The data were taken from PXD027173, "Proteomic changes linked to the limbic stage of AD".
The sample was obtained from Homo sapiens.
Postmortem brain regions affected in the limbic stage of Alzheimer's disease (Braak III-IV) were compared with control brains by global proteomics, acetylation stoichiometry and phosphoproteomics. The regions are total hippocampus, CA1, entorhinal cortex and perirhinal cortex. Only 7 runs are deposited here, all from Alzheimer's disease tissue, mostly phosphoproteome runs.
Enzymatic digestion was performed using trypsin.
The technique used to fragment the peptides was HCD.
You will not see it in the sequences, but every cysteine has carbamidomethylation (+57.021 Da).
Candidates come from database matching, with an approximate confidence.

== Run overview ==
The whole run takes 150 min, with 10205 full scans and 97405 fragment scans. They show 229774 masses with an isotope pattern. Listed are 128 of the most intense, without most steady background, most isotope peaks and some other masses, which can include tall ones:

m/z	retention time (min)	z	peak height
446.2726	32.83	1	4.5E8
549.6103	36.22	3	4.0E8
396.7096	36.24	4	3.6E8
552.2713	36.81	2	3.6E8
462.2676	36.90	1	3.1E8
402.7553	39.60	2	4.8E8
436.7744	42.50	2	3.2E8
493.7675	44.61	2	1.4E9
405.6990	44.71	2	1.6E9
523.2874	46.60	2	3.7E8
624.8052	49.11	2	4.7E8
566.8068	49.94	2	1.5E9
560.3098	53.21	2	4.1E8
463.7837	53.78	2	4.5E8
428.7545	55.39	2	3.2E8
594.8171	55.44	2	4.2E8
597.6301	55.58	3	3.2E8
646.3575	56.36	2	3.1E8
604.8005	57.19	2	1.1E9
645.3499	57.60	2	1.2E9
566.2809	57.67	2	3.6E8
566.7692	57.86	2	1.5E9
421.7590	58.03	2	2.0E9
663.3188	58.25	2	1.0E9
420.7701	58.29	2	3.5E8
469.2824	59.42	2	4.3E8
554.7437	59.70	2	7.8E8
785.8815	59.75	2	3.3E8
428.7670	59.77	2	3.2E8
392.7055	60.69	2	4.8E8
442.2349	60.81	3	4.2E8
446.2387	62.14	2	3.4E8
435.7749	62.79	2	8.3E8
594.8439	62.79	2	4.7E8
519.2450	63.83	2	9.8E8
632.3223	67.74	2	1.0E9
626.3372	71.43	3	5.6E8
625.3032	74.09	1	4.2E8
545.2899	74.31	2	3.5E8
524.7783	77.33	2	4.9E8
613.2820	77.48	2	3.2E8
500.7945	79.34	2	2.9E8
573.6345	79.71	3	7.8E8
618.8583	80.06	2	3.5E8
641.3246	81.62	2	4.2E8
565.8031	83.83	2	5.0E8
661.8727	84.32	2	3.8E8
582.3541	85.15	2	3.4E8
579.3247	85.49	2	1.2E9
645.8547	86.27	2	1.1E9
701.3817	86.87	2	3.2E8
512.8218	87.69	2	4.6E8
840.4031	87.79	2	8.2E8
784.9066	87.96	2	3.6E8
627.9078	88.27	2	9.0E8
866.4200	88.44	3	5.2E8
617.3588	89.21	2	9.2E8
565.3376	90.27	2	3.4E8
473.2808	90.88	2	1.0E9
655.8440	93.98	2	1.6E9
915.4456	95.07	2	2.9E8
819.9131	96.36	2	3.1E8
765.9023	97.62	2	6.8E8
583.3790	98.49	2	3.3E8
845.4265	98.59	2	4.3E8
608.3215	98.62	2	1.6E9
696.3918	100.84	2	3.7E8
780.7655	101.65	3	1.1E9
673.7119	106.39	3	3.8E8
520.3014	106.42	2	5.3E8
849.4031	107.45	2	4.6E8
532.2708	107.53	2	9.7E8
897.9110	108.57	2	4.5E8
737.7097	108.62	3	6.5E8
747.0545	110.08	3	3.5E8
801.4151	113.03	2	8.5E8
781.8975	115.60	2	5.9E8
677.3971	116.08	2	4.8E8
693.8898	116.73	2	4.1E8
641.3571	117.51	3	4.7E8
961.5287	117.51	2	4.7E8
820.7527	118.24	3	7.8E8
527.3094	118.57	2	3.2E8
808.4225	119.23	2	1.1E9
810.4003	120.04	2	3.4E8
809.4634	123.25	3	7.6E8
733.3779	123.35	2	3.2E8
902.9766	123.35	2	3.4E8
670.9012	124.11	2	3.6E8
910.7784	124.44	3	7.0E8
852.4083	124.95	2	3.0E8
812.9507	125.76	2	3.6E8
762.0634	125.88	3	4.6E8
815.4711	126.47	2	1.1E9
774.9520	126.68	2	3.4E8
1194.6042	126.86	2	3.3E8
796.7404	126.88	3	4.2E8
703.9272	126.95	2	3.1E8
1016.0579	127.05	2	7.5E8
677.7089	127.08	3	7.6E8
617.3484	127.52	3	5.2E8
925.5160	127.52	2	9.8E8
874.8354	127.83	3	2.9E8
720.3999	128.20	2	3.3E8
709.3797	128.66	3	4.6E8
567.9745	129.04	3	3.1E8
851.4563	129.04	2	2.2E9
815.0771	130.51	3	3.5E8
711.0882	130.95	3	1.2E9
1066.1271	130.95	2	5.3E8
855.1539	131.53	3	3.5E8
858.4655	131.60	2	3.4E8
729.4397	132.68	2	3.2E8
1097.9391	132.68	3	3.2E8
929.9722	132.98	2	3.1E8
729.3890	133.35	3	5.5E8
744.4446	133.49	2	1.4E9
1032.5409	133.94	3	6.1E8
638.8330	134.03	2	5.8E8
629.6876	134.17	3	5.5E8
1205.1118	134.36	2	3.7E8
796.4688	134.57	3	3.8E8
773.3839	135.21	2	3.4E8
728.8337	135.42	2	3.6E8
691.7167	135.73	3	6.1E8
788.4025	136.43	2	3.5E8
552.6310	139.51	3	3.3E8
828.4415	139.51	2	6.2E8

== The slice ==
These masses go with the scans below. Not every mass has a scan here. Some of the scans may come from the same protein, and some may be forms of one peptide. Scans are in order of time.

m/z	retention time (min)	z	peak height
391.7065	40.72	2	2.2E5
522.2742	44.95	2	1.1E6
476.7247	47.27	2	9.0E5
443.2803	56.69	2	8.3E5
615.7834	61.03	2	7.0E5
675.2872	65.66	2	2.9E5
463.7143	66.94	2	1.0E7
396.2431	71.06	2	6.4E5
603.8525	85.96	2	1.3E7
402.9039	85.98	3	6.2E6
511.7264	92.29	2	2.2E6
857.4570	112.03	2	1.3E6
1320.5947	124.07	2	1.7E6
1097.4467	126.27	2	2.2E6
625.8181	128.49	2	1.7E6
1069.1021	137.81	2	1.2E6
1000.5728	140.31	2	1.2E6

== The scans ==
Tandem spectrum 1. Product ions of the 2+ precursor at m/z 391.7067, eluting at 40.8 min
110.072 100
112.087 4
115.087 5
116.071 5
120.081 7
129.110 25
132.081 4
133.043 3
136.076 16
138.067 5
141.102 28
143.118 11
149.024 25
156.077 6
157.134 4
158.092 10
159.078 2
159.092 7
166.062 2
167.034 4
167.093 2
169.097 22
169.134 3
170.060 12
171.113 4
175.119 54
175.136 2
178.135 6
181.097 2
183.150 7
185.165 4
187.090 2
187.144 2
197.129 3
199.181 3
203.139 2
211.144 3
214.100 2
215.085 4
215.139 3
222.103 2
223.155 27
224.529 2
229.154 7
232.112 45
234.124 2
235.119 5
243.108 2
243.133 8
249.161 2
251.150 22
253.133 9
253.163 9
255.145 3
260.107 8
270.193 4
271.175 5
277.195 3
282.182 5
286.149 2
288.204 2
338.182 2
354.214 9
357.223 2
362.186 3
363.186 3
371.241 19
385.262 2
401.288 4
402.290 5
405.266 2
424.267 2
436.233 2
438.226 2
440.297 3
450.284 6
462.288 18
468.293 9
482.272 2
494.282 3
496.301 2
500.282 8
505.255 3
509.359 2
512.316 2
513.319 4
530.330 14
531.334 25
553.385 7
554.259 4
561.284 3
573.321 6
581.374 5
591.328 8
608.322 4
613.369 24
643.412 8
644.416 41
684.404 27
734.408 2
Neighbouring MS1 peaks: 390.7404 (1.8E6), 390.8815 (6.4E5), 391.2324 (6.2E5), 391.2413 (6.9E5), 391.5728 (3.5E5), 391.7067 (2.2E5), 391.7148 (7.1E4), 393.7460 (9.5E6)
Sequences that fit: unknown

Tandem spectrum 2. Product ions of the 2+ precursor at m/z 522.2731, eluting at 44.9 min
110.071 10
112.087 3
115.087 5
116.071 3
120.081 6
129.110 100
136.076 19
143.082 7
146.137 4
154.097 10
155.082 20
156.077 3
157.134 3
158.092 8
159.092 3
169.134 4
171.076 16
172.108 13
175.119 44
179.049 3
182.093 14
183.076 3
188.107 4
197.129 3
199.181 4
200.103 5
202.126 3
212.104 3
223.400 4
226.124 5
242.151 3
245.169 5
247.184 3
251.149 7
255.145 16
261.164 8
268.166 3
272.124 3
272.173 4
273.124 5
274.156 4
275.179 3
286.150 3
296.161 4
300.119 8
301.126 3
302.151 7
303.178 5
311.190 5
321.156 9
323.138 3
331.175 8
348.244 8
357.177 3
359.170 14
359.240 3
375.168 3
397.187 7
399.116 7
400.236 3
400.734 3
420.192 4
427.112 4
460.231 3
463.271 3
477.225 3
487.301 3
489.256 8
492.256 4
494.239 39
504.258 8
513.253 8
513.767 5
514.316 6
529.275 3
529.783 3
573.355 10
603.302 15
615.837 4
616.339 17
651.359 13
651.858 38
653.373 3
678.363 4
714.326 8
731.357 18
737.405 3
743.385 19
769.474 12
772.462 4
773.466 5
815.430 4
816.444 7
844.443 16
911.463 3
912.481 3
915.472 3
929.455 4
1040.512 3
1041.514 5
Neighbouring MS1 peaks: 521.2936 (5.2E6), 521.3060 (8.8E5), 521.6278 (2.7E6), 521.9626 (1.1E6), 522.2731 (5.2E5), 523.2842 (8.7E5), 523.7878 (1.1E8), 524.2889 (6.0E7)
Sequences that fit:
1) QAIQNWQR - 99%
Peaks accounted for: 112.087 (R-NH3 immonium) | 158.092 (y1-NH3) | 159.092 (W immonium) | 172.108 (a2) | 175.119 (y1) | 182.093 (b2-H2O) | 183.076 (b2-NH3) | 200.103 (b2) | 286.150 (y2-NH3) | 296.161 (b3-NH3) | 302.151 (y4 2+) | 303.178 (y2) | 489.256 (y3) | 603.302 (y4) | 714.326 (y5-NH3) | 731.357 (y5) | 844.443 (y6) | 915.472 (y7)

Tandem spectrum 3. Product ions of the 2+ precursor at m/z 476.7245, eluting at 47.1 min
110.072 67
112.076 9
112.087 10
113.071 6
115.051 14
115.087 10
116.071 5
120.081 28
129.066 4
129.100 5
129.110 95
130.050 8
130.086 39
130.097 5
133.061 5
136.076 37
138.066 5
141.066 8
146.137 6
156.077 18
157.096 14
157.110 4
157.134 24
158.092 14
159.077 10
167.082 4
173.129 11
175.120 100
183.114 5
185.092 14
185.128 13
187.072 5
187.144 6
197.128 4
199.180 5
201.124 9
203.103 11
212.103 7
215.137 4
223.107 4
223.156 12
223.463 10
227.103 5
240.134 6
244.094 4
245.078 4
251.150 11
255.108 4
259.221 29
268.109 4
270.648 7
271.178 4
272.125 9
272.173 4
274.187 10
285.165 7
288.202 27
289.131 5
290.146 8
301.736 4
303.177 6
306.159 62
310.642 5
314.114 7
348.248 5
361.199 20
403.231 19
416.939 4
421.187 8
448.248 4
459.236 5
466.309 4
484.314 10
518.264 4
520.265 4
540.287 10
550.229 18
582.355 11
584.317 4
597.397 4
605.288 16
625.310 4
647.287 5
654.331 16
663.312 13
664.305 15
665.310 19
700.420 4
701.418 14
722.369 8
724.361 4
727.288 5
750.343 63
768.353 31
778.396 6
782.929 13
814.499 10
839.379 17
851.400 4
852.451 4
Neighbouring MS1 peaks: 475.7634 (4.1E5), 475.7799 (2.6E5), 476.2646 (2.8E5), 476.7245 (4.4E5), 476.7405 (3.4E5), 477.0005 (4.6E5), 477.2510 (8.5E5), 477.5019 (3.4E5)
Sequences that fit:
1) TTSLEDMR - 99%
Peaks accounted for: 112.087 (R-NH3 immonium) | 157.110 (y1-H2O) | 158.092 (y1-NH3) | 175.120 (y1) | 185.092 (b2-H2O) | 203.103 (b2) | 272.125 (b3-H2O) | 289.131 (y2-NH3) | 306.159 (y2) | 421.187 (y3) | 550.229 (y4) | 647.287 (b6) | 663.312 (y5) | 750.343 (y6) | 851.400 (y7)

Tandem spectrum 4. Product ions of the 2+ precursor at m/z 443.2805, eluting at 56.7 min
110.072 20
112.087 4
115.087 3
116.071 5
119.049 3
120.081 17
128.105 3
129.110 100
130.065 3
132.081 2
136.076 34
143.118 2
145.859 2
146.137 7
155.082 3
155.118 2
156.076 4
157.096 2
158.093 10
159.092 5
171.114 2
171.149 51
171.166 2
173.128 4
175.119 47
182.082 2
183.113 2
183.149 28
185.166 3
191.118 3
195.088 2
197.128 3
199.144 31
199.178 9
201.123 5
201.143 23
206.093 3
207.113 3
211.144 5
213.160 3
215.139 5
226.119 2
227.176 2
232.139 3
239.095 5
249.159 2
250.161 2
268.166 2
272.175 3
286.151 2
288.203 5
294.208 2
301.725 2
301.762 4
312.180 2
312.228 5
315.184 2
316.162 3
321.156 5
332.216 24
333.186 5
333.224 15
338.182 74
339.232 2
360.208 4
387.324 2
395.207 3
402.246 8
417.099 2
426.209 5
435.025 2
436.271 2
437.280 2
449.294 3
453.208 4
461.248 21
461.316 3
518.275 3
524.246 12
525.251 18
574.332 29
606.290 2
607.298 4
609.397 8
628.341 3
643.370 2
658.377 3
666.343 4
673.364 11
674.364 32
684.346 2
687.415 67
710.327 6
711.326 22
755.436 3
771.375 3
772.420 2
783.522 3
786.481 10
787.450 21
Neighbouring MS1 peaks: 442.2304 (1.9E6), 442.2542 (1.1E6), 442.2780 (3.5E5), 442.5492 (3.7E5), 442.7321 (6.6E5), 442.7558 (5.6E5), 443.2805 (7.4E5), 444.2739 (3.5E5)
Sequences that fit:
1) LVVITQGR - 30%
Peaks accounted for: 112.087 (R-NH3 immonium) | 158.093 (y1-NH3) | 175.119 (y1) | 185.166 (a2) | 213.160 (b2) | 232.139 (y2) | 312.228 (b3) | 461.248 (y4) | 574.332 (y5) | 755.436 (y7-NH3)

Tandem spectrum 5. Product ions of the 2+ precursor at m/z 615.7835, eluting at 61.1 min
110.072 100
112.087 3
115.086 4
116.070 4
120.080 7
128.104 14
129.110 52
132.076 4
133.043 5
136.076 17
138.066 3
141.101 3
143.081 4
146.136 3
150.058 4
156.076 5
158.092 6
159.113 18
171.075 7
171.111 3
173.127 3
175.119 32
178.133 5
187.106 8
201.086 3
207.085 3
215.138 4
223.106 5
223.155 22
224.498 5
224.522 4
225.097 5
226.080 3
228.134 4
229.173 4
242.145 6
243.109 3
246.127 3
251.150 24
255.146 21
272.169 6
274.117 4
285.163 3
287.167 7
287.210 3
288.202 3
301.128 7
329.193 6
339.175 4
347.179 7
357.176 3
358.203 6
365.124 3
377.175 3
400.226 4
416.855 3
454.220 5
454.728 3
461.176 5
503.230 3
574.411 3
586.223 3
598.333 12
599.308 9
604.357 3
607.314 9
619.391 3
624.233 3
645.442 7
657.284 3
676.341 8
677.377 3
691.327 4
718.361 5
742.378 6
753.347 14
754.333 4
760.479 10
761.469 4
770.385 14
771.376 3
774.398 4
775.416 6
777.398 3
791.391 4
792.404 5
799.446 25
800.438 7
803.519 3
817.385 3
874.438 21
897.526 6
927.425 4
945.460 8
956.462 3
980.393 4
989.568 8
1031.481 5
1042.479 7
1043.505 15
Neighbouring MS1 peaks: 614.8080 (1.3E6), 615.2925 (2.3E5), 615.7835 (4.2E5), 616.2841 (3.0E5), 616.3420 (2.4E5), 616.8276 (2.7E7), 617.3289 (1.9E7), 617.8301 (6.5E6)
Sequences that fit:
1) HLNLEYHSSM - 45%
Peaks accounted for: 110.072 (H immonium) | 136.076 (Y immonium) | 150.058 (y1) | 223.155 (a2) | 251.150 (b2) | 347.179 (b3-H2O) | 357.176 (int. NLE) | 377.175 (b6-NH3 2+) | 454.220 (b7 2+) | 461.176 (y4) | 607.314 (b5) | 624.233 (y5) | 742.378 (a6) | 753.347 (b6-NH3) | 770.385 (b6) | 980.393 (y8)

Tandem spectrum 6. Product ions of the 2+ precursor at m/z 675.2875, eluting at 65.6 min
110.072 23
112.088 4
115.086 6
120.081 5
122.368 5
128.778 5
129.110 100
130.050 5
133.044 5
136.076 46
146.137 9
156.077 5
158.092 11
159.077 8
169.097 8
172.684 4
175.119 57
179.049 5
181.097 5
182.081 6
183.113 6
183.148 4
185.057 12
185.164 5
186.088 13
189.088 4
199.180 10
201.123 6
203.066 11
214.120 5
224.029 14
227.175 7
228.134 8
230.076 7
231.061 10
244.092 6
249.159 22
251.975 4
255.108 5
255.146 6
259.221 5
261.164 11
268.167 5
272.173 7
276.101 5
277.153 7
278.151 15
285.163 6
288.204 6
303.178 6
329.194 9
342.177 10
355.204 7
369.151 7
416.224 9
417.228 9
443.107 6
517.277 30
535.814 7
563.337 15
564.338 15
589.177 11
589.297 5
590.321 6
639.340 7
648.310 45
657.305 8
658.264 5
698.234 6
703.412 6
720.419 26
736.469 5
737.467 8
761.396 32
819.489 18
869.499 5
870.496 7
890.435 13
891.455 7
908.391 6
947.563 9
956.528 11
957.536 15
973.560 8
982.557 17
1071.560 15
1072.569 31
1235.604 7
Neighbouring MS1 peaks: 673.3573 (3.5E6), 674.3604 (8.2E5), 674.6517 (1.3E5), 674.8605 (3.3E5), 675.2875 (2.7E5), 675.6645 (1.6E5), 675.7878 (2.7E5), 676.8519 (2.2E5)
Sequences that fit:
1) DDDNELMTSGPR - 99%
Peaks accounted for: 112.088 (R-NH3 immonium) | 158.092 (y1-NH3) | 175.119 (y1) | 203.066 (a2) | 231.061 (b2) | 255.146 (y2-NH3) | 272.173 (y2) | 329.194 (y3) | 416.224 (y4) | 443.107 (b4-NH3) | 517.277 (y5) | 589.177 (b5) | 648.310 (y6) | 761.396 (y7) | 890.435 (y8)

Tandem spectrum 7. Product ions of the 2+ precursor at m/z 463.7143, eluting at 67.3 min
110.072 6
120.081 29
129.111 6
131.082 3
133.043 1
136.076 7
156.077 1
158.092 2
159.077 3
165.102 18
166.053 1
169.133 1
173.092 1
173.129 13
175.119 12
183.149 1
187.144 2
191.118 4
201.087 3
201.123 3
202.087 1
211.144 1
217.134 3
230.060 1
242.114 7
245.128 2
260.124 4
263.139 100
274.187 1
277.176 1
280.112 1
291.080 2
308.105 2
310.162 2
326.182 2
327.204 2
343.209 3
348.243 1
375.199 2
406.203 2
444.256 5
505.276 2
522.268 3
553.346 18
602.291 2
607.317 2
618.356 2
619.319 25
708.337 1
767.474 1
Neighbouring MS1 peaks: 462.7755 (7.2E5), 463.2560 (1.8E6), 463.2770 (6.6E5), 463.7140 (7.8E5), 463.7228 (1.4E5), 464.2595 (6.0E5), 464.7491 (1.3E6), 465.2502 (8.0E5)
Sequences that fit:
1) FCPFAER - 98%
Peaks accounted for: 120.081 (F immonium) | 133.043 (C(cam) immonium) | 158.092 (y1-NH3) | 175.119 (y1) | 280.112 (a2) | 308.105 (b2) | 310.162 (y5 2+) | 375.199 (y3) | 522.268 (y4) | 602.291 (y5-NH3) | 619.319 (y5)
Another precursor seems to contribute: SATLPLPAR (2+), giving 159.077 (b2) | 260.124 (b3) | 343.209 (y3) | 553.346 (y5) | 767.474 (y7)

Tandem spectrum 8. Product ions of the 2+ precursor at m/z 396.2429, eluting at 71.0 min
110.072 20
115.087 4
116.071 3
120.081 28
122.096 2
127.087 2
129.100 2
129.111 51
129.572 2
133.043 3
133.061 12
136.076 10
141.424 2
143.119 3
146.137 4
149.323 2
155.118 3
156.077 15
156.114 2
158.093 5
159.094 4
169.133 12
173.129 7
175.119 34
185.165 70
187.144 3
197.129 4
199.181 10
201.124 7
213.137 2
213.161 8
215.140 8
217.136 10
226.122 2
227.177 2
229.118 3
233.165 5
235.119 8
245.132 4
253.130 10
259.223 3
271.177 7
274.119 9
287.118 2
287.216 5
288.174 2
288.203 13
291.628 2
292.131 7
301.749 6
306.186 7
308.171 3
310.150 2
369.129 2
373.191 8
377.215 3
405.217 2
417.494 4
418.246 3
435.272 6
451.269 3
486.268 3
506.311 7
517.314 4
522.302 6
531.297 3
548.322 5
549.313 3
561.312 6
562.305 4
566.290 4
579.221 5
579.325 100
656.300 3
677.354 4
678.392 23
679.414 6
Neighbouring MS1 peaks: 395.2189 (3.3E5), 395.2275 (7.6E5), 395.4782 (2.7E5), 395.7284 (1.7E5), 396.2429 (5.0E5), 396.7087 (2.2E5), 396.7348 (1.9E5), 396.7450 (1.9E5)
Sequences that fit:
1) LVGSFIR - 99%
Peaks accounted for: 120.081 (F immonium) | 158.093 (y1-NH3) | 175.119 (y1) | 185.165 (a2) | 213.161 (b2) | 271.177 (y2-NH3) | 274.119 (int. GSF-H2O) | 288.203 (y2) | 292.131 (int. GSF) | 405.217 (int. GSFI) | 418.246 (y3-NH3) | 435.272 (y3) | 486.268 (b5-H2O) | 522.302 (y4) | 561.312 (y5-H2O) | 562.305 (y5-NH3) | 579.325 (y5) | 678.392 (y6)

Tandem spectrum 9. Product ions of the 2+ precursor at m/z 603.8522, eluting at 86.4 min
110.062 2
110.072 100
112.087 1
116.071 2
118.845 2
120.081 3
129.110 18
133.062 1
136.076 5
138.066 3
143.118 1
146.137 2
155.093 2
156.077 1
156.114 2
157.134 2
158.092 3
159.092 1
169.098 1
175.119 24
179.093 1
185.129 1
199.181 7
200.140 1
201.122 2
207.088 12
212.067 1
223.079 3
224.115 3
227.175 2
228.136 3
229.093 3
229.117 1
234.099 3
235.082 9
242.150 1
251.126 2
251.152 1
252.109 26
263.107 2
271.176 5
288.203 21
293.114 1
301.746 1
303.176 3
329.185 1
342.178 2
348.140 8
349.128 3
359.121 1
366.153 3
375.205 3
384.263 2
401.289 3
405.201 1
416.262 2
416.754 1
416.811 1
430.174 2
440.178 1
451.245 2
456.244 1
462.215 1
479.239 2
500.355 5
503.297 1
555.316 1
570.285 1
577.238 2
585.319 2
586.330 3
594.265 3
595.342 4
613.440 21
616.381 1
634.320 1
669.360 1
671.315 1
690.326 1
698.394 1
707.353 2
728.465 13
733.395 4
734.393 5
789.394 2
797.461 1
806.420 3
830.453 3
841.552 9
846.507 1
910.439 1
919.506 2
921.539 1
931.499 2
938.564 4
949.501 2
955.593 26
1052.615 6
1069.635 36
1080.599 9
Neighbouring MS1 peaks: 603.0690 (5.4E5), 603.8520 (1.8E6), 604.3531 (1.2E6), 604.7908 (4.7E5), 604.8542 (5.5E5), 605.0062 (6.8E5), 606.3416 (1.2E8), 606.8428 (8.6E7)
Sequences that fit:
1) HNNLDLVIIR - 99%
Peaks accounted for: 110.072 (H immonium) | 112.087 (R-NH3 immonium) | 158.092 (y1-NH3) | 175.119 (y1) | 199.181 (int. II-CO) | 200.140 (int. NL-CO) | 201.122 (int. LD-CO) | 224.115 (a2) | 227.175 (int. II) | 228.136 (int. NL) | 229.093 (int. NN) | 229.117 (int. LD) | 234.099 (b2-H2O) | 235.082 (b2-NH3) | 252.109 (b2) | 271.176 (y2-NH3) | 288.203 (y2) | 342.178 (int. NNL) | 348.140 (b3-H2O) | 349.128 (b3-NH3) | 366.153 (b3) | 384.263 (y3-NH3) | 401.289 (y3) | 451.245 (b8-H2O 2+) | 456.244 (int. NLDL) | 462.215 (b4-NH3) | 479.239 (b4) | 500.355 (y4) | 577.238 (b5-NH3) | 594.265 (b5) | 595.342 (p-NH3 2+) | 613.440 (y5) | 690.326 (b6-NH3) | 707.353 (b6) | 728.465 (y6) | 789.394 (b7-NH3) | 806.420 (b7) | 841.552 (y7) | 919.506 (b8) | 938.564 (y8-NH3) | 955.593 (y8) | 1052.615 (y9-NH3) | 1069.635 (y9)

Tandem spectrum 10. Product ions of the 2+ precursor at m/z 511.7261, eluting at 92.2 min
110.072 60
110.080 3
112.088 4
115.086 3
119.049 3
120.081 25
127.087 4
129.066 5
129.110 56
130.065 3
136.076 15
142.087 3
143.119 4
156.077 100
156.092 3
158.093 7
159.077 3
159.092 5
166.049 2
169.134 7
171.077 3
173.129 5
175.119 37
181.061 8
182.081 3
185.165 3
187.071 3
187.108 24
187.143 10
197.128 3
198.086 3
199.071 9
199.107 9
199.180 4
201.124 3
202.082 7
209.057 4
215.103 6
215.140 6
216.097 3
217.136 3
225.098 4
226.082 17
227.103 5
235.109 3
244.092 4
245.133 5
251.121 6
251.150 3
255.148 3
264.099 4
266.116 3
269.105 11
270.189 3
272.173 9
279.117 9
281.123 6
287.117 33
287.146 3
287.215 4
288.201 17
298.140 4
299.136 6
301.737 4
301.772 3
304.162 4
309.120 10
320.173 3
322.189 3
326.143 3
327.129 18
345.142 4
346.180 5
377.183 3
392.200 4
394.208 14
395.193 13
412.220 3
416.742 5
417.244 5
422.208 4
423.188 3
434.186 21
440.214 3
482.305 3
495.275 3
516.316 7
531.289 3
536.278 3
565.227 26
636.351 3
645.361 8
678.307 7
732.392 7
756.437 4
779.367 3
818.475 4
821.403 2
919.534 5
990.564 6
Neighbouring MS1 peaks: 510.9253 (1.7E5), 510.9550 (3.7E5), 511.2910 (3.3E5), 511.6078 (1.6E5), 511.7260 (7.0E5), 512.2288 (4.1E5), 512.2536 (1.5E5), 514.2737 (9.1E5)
Sequences that fit:
1) ENTLMFMH - 99%
Peaks accounted for: 110.072 (H immonium) | 120.081 (F immonium) | 156.077 (y1) | 216.097 (a2) | 226.082 (b2-H2O) | 244.092 (b2) | 269.105 (y2-H2O) | 287.117 (y2) | 327.129 (b3-H2O) | 345.142 (b3) | 346.180 (int. TLM) | 392.200 (int. LMF) | 434.186 (y3) | 440.214 (b4-H2O) | 565.227 (y4) | 678.307 (y5) | 779.367 (y6)

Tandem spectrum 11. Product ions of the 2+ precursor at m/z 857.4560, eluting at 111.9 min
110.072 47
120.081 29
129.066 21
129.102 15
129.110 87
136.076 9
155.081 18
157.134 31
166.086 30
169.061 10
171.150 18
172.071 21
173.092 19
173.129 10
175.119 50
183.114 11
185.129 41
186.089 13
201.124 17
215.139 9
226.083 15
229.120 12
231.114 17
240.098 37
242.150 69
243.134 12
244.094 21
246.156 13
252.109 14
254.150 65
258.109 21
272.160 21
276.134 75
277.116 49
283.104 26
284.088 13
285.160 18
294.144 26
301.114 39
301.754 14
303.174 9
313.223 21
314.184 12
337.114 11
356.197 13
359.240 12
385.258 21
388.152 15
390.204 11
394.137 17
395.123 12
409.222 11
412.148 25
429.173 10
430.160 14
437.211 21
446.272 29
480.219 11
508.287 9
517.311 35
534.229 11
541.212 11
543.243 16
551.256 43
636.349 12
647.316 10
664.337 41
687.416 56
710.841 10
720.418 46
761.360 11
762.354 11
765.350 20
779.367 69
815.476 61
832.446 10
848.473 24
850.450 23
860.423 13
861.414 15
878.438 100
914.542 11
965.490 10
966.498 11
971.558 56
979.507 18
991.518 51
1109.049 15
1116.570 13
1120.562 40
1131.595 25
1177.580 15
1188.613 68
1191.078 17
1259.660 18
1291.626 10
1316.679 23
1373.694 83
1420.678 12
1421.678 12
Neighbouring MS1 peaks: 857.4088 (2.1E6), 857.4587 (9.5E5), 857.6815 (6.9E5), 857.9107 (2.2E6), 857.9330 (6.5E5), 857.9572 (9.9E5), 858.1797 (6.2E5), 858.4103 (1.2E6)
Sequences that fit:
1) ALGVGGAGCGVQGLASLAR - 99%
Peaks accounted for: 157.134 (a2) | 175.119 (y1) | 185.129 (b2) | 186.089 (int. GGA) | 242.150 (b3) | 246.156 (y2) | 254.150 (int. LAS-H2O) | 272.160 (int. LAS) | 359.240 (y3) | 446.272 (y4) | 508.287 (b7-H2O) | 517.311 (y5) | 687.416 (y7) | 815.476 (y8) | 914.542 (y9) | 971.558 (y10) | 1131.595 (y11) | 1188.613 (y12) | 1259.660 (y13) | 1316.679 (y14) | 1373.694 (y15)

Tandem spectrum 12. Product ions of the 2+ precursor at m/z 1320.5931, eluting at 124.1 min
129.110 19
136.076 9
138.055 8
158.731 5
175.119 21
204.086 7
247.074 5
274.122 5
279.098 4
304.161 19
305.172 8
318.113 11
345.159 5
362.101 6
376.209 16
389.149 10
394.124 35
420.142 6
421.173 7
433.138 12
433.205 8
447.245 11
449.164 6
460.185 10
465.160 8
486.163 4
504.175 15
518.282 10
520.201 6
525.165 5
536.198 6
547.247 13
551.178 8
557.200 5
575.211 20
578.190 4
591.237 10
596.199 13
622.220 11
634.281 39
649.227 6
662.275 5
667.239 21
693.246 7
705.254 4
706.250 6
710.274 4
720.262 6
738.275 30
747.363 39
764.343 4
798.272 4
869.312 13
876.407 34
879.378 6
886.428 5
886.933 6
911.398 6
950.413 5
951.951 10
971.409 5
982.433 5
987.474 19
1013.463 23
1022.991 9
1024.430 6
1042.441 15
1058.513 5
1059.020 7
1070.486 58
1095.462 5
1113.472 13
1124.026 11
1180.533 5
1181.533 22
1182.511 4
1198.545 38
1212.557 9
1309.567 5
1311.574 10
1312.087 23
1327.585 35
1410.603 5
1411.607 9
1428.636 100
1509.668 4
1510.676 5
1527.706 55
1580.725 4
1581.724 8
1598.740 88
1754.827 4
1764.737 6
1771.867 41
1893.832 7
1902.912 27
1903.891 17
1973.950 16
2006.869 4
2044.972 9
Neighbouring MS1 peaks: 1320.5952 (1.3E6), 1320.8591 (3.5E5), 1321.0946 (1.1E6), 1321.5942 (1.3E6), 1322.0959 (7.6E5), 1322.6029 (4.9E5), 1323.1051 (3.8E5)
Sequences that fit:
1) YDDMAAAMKNVTELNEPLSNEER - 65%
2) YDDMAAAMKNVTELNPELSNEER - 20%
Peaks accounted for (first sequence): 136.076 (Y immonium) | 175.119 (y1) | 247.074 (int. DM) | 274.122 (int. MAA) | 279.098 (b2) | 304.161 (y2) | 318.113 (int. DMA) | 345.159 (int. MAAA) | 362.101 (int. DDM) | 389.149 (int. DMAA) | 394.124 (b3) | 433.138 (int. DDMA) | 433.205 (y3) | 525.165 (b4) | 547.247 (y4) | 578.190 (b5-H2O) | 596.199 (b5) | 634.281 (y5) | 649.227 (b6-H2O) | 667.239 (b6) | 710.274 (a7) | 720.262 (b7-H2O) | 738.275 (b7) | 747.363 (y6) | 869.312 (b8) | 886.428 (y15 2+) | 886.933 (y15 2+ isotope) | 951.951 (y16 2+) | 987.474 (y17 2+) | 1022.991 (y18 2+) | 1058.513 (y19 2+) | 1059.020 (y19 2+ isotope) | 1070.486 (y9-NH3) | 1124.026 (y20 2+) | 1181.533 (y21 2+) | 1311.574 (b12) | 1312.087 (p-NH3 2+) | 1754.827 (y15-NH3) | 1771.867 (y15) | 1893.832 (b17) | 1902.912 (y16) | 1973.950 (y17) | 2044.972 (y18)

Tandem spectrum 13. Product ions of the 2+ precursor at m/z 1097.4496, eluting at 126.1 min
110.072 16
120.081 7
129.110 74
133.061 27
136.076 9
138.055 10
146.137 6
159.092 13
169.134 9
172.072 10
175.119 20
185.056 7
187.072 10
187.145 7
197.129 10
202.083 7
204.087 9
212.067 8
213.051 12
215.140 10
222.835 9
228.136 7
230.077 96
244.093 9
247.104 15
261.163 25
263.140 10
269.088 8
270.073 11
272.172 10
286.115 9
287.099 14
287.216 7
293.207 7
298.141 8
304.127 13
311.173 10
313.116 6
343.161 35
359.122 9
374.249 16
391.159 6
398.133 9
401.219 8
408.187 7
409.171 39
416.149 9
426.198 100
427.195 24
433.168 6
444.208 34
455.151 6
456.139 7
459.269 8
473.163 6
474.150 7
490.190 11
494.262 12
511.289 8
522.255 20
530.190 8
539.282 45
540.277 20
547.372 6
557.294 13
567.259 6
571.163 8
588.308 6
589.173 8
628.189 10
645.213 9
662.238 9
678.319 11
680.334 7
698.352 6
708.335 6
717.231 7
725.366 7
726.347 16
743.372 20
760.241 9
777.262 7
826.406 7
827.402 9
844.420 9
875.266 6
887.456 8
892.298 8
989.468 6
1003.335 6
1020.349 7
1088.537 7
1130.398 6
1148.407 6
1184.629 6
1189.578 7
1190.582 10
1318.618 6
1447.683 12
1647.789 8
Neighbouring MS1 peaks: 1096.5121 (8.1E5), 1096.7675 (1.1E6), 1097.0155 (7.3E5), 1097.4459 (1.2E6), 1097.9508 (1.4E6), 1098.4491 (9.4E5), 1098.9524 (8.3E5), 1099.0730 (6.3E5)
Sequences that fit:
1) DNLTLWTSDQQDDDGGEGNN - 99%
Peaks accounted for: 133.061 (y1) | 159.092 (W immonium) | 172.072 (int. GN) | 187.072 (int. GE) | 187.145 (int. LT-CO) | 197.129 (int. LT-H2O) | 202.083 (a2) | 212.067 (b2-H2O) | 213.051 (b2-NH3) | 215.140 (int. LT) | 228.136 (int. NL) | 230.077 (b2) | 244.093 (int. DQ) | 247.104 (y2) | 286.115 (y3-H2O) | 287.099 (y3-NH3) | 304.127 (y3) | 343.161 (b3) | 359.122 (int. QDD) | 401.219 (int. TLW) | 426.198 (b4-H2O) | 433.168 (y4) | 444.208 (b4) | 473.163 (y5-NH3) | 474.150 (int. QDDD) | 490.190 (y5) | 530.190 (y6-NH3) | 539.282 (b5-H2O) | 557.294 (b5) | 645.213 (y7-NH3) | 662.238 (y7) | 725.366 (b6-H2O) | 726.347 (b6-NH3) | 743.372 (b6) | 760.241 (y8-NH3) | 777.262 (y8) | 826.406 (b7-H2O) | 844.420 (b7) | 875.266 (y9-NH3) | 892.298 (y9) | 1020.349 (y10) | 1130.398 (y11-H2O) | 1148.407 (y11)

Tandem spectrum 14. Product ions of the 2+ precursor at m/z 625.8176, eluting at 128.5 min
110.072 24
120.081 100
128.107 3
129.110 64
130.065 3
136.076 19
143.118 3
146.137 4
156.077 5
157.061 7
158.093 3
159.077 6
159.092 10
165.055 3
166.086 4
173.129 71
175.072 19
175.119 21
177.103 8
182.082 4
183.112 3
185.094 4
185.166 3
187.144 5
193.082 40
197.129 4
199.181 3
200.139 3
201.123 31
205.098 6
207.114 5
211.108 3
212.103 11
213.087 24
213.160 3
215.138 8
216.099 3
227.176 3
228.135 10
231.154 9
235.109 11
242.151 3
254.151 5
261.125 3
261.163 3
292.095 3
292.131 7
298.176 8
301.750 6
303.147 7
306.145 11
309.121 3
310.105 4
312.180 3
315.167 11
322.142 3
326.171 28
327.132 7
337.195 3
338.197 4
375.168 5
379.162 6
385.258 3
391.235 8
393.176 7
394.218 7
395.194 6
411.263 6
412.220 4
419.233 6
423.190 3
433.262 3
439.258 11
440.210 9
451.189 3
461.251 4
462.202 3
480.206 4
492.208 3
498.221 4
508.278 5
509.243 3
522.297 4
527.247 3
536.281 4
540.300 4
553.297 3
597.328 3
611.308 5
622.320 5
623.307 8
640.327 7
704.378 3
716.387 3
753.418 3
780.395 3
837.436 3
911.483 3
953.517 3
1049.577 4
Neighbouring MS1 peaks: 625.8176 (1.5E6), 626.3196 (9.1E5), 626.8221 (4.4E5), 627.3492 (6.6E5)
Sequences that fit:
1) SLNPDIITGFSS - 99%
Peaks accounted for: 120.081 (F immonium) | 173.129 (a2) | 175.072 (y2-H2O) | 183.112 (b2-H2O) | 193.082 (y2) | 201.123 (b2) | 292.131 (int. GFS) | 306.145 (int. TGF) | 315.167 (b3) | 322.142 (y3-H2O) | 326.171 (int. PDI) | 327.132 (int. NPD) | 379.162 (y4-H2O) | 393.176 (int. TGFS) | 395.194 (b4-NH3) | 412.220 (b4) | 419.233 (int. ITGF) | 439.258 (int. PDII) | 480.206 (y5-H2O) | 498.221 (y5) | 509.243 (b5-H2O) | 527.247 (b5) | 540.300 (int. PDIIT) | 597.328 (int. PDIITG) | 611.308 (y6) | 622.320 (b6-H2O) | 623.307 (b6-NH3) | 640.327 (b6) | 753.418 (b7) | 837.436 (b8-NH3) | 911.483 (b9)

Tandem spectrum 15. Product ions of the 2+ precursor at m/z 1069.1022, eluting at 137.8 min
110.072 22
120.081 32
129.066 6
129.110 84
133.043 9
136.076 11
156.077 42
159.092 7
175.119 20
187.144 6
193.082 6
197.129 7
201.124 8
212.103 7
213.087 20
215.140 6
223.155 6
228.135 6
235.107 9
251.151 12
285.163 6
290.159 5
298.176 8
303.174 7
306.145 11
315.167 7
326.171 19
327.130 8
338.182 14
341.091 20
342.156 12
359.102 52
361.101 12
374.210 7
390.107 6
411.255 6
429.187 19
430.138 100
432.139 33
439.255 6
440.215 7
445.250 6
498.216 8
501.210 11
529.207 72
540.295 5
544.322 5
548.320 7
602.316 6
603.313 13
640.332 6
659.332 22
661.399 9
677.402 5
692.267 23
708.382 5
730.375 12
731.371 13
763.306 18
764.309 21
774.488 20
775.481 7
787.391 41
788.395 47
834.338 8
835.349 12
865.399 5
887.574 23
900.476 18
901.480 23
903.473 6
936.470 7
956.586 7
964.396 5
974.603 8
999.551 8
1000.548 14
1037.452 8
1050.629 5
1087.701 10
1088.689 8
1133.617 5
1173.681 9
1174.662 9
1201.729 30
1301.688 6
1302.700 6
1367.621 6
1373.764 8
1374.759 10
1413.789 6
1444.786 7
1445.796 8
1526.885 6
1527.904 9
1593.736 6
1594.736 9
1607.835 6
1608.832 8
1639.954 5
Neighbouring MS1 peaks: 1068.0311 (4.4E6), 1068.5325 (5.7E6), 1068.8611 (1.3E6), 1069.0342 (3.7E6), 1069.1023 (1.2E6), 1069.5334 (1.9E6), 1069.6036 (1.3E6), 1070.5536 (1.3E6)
Relative to scan 14, this peptide measures about 886.57 Da heavier. The peaks in common include that scan's y2 and y5. Shifted by that mass: that scan's b2 to 1087.701 (b10 here), b3 to 1201.729 (b11 here), b5 to 1413.789 (b13 here), b6 to 1526.885 (b14 here), b7 to 1639.954 (b15 here).
Sequences that fit:
1) HLSPILLLSLNPDIITGFSS - 99%
Peaks accounted for: 110.072 (H immonium) | 120.081 (F immonium) | 193.082 (y2) | 223.155 (a2) | 251.151 (b2) | 338.182 (b3) | 498.216 (y5) | 548.320 (b5) | 661.399 (b6) | 774.488 (b7) | 887.574 (b8) | 936.470 (y9) | 956.586 (b9-H2O) | 974.603 (b9) | 1087.701 (b10) | 1201.729 (b11) | 1413.789 (b13) | 1526.885 (b14) | 1639.954 (b15)

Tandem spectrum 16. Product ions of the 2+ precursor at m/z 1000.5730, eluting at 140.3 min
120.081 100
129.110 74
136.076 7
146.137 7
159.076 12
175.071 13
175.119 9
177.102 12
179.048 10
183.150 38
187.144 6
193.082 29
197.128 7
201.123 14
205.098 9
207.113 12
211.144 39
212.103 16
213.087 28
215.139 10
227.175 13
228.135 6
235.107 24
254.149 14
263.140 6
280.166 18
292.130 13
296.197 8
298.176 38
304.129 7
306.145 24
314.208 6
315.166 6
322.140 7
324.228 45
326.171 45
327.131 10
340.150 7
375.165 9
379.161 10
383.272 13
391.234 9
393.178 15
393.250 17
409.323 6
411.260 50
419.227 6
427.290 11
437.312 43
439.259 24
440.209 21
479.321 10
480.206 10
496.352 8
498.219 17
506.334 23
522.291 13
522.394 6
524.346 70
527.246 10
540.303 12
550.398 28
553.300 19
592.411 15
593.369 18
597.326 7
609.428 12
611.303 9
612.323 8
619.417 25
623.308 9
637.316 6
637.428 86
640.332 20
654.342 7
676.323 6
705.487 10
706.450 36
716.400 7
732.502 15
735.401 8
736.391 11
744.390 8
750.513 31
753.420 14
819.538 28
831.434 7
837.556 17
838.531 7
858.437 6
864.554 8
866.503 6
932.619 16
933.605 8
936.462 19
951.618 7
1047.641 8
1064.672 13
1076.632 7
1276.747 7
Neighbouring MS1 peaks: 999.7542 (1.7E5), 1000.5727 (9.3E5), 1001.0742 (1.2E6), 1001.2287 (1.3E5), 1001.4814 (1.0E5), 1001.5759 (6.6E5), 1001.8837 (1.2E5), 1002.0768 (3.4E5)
Against scan 15, the neutral mass is about 137.06 Da lighter. The peaks in common include scan 15's y2, y5 and y9. Moved by the same mass: that scan's b3 to 201.123 (b2 here), b5 to 411.260 (b4 here), b6 to 524.346 (b5 here), b7 to 637.428 (b6 here), b8 to 750.513 (b7 here).
Sequences that fit:
1) LSPILLLSLNPDIITGFSS - 99%
Peaks accounted for: 120.081 (F immonium) | 159.076 (int. TG) | 175.071 (y2-H2O) | 177.102 (int. GF-CO) | 183.150 (int. PI-CO) | 187.144 (int. IT-CO) | 193.082 (y2) | 197.128 (int. IT-H2O) | 201.123 (b2) | 205.098 (int. GF) | 207.113 (int. FS-CO) | 211.144 (int. PI) | 212.103 (int. NP) | 213.087 (int. PD) | 215.139 (int. IT) | 227.175 (int. IL) | 228.135 (int. LN) | 235.107 (int. FS) | 280.166 (b3-H2O) | 292.130 (int. GFS) | 296.197 (int. LLS-H2O) | 298.176 (b3) | 306.145 (int. TGF) | 314.208 (int. LLS) | 315.166 (int. SLN) | 322.140 (y3-H2O) | 324.228 (int. PIL) | 326.171 (int. PDI) | 327.131 (int. NPD) | 340.150 (y3) | 379.161 (y4-H2O) | 393.178 (int. TGFS) | 393.250 (b4-H2O) | 411.260 (b4) | 419.227 (int. ITGF) | 427.290 (int. LLLS) | 437.312 (int. PILL) | 439.259 (int. PDII) | 480.206 (y5-H2O) | 496.352 (a5) | 498.219 (y5) | 506.334 (b5-H2O) | 524.346 (b5) | 540.303 (int. PDIIT) | 550.398 (int. PILLL) | 597.326 (int. PDIITG) | 611.303 (y6) | 619.417 (b6-H2O) | 637.428 (b6) | 732.502 (b7-H2O) | 750.513 (b7) | 819.538 (b8-H2O) | 932.619 (b9-H2O) | 936.462 (y9) | 1047.641 (b10-NH3) | 1064.672 (b10) | 1276.747 (b12)

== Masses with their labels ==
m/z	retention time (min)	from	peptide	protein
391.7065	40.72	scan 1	unknown	-
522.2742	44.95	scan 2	QAIQNWQR	FBXO41
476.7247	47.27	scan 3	TTSLEDMR	MTHFD1
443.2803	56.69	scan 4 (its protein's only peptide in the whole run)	LVVITQGR (only a guess)	PRR19, if the peptide is right (rests on one peptide)
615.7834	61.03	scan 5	HLNLEYHSSM (only a guess)	IDH3B, if the peptide is right
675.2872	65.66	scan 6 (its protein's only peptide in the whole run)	DDDNELMTSGPR	ITPR2 (rests on one peptide)
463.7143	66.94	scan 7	FCPFAER	GSTO1
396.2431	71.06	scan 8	LVGSFIR	GSTO1
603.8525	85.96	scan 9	HNNLDLVIIR	IDH3B
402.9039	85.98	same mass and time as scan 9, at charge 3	HNNLDLVIIR	IDH3B
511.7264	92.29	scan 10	ENTLMFMH	MT-ND4
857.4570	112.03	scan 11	ALGVGGAGCGVQGLASLAR	FBXO41
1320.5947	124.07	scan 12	YDDMAAAMKNVTELNEPLSNEER (uncertain)	YWHAG, if the peptide is right
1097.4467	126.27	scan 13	DNLTLWTSDQQDDDGGEGNN	YWHAG
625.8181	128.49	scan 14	SLNPDIITGFSS	MT-ND4
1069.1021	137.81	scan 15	HLSPILLLSLNPDIITGFSS	MT-ND4
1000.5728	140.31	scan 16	LSPILLLSLNPDIITGFSS	MT-ND4

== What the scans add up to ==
- Scans 2 and 11: 2 peptides of F-box only protein 41 (FBXO41, Q8TF61). These scans cover residues 465-472 and 747-765 of its 875 residues.
- Scans 7 and 8: 2 peptides of Glutathione S-transferase omega-1 (GSTO1, P78417). These scans cover residues 31-37 and 126-132 of its 241 residues.
- Scans 10, 14, 15 and 16: 4 peptides of NADH-ubiquinone oxidoreductase chain 4 (MT-ND4, P03905). These scans cover residues 433-459 of its 459 residues.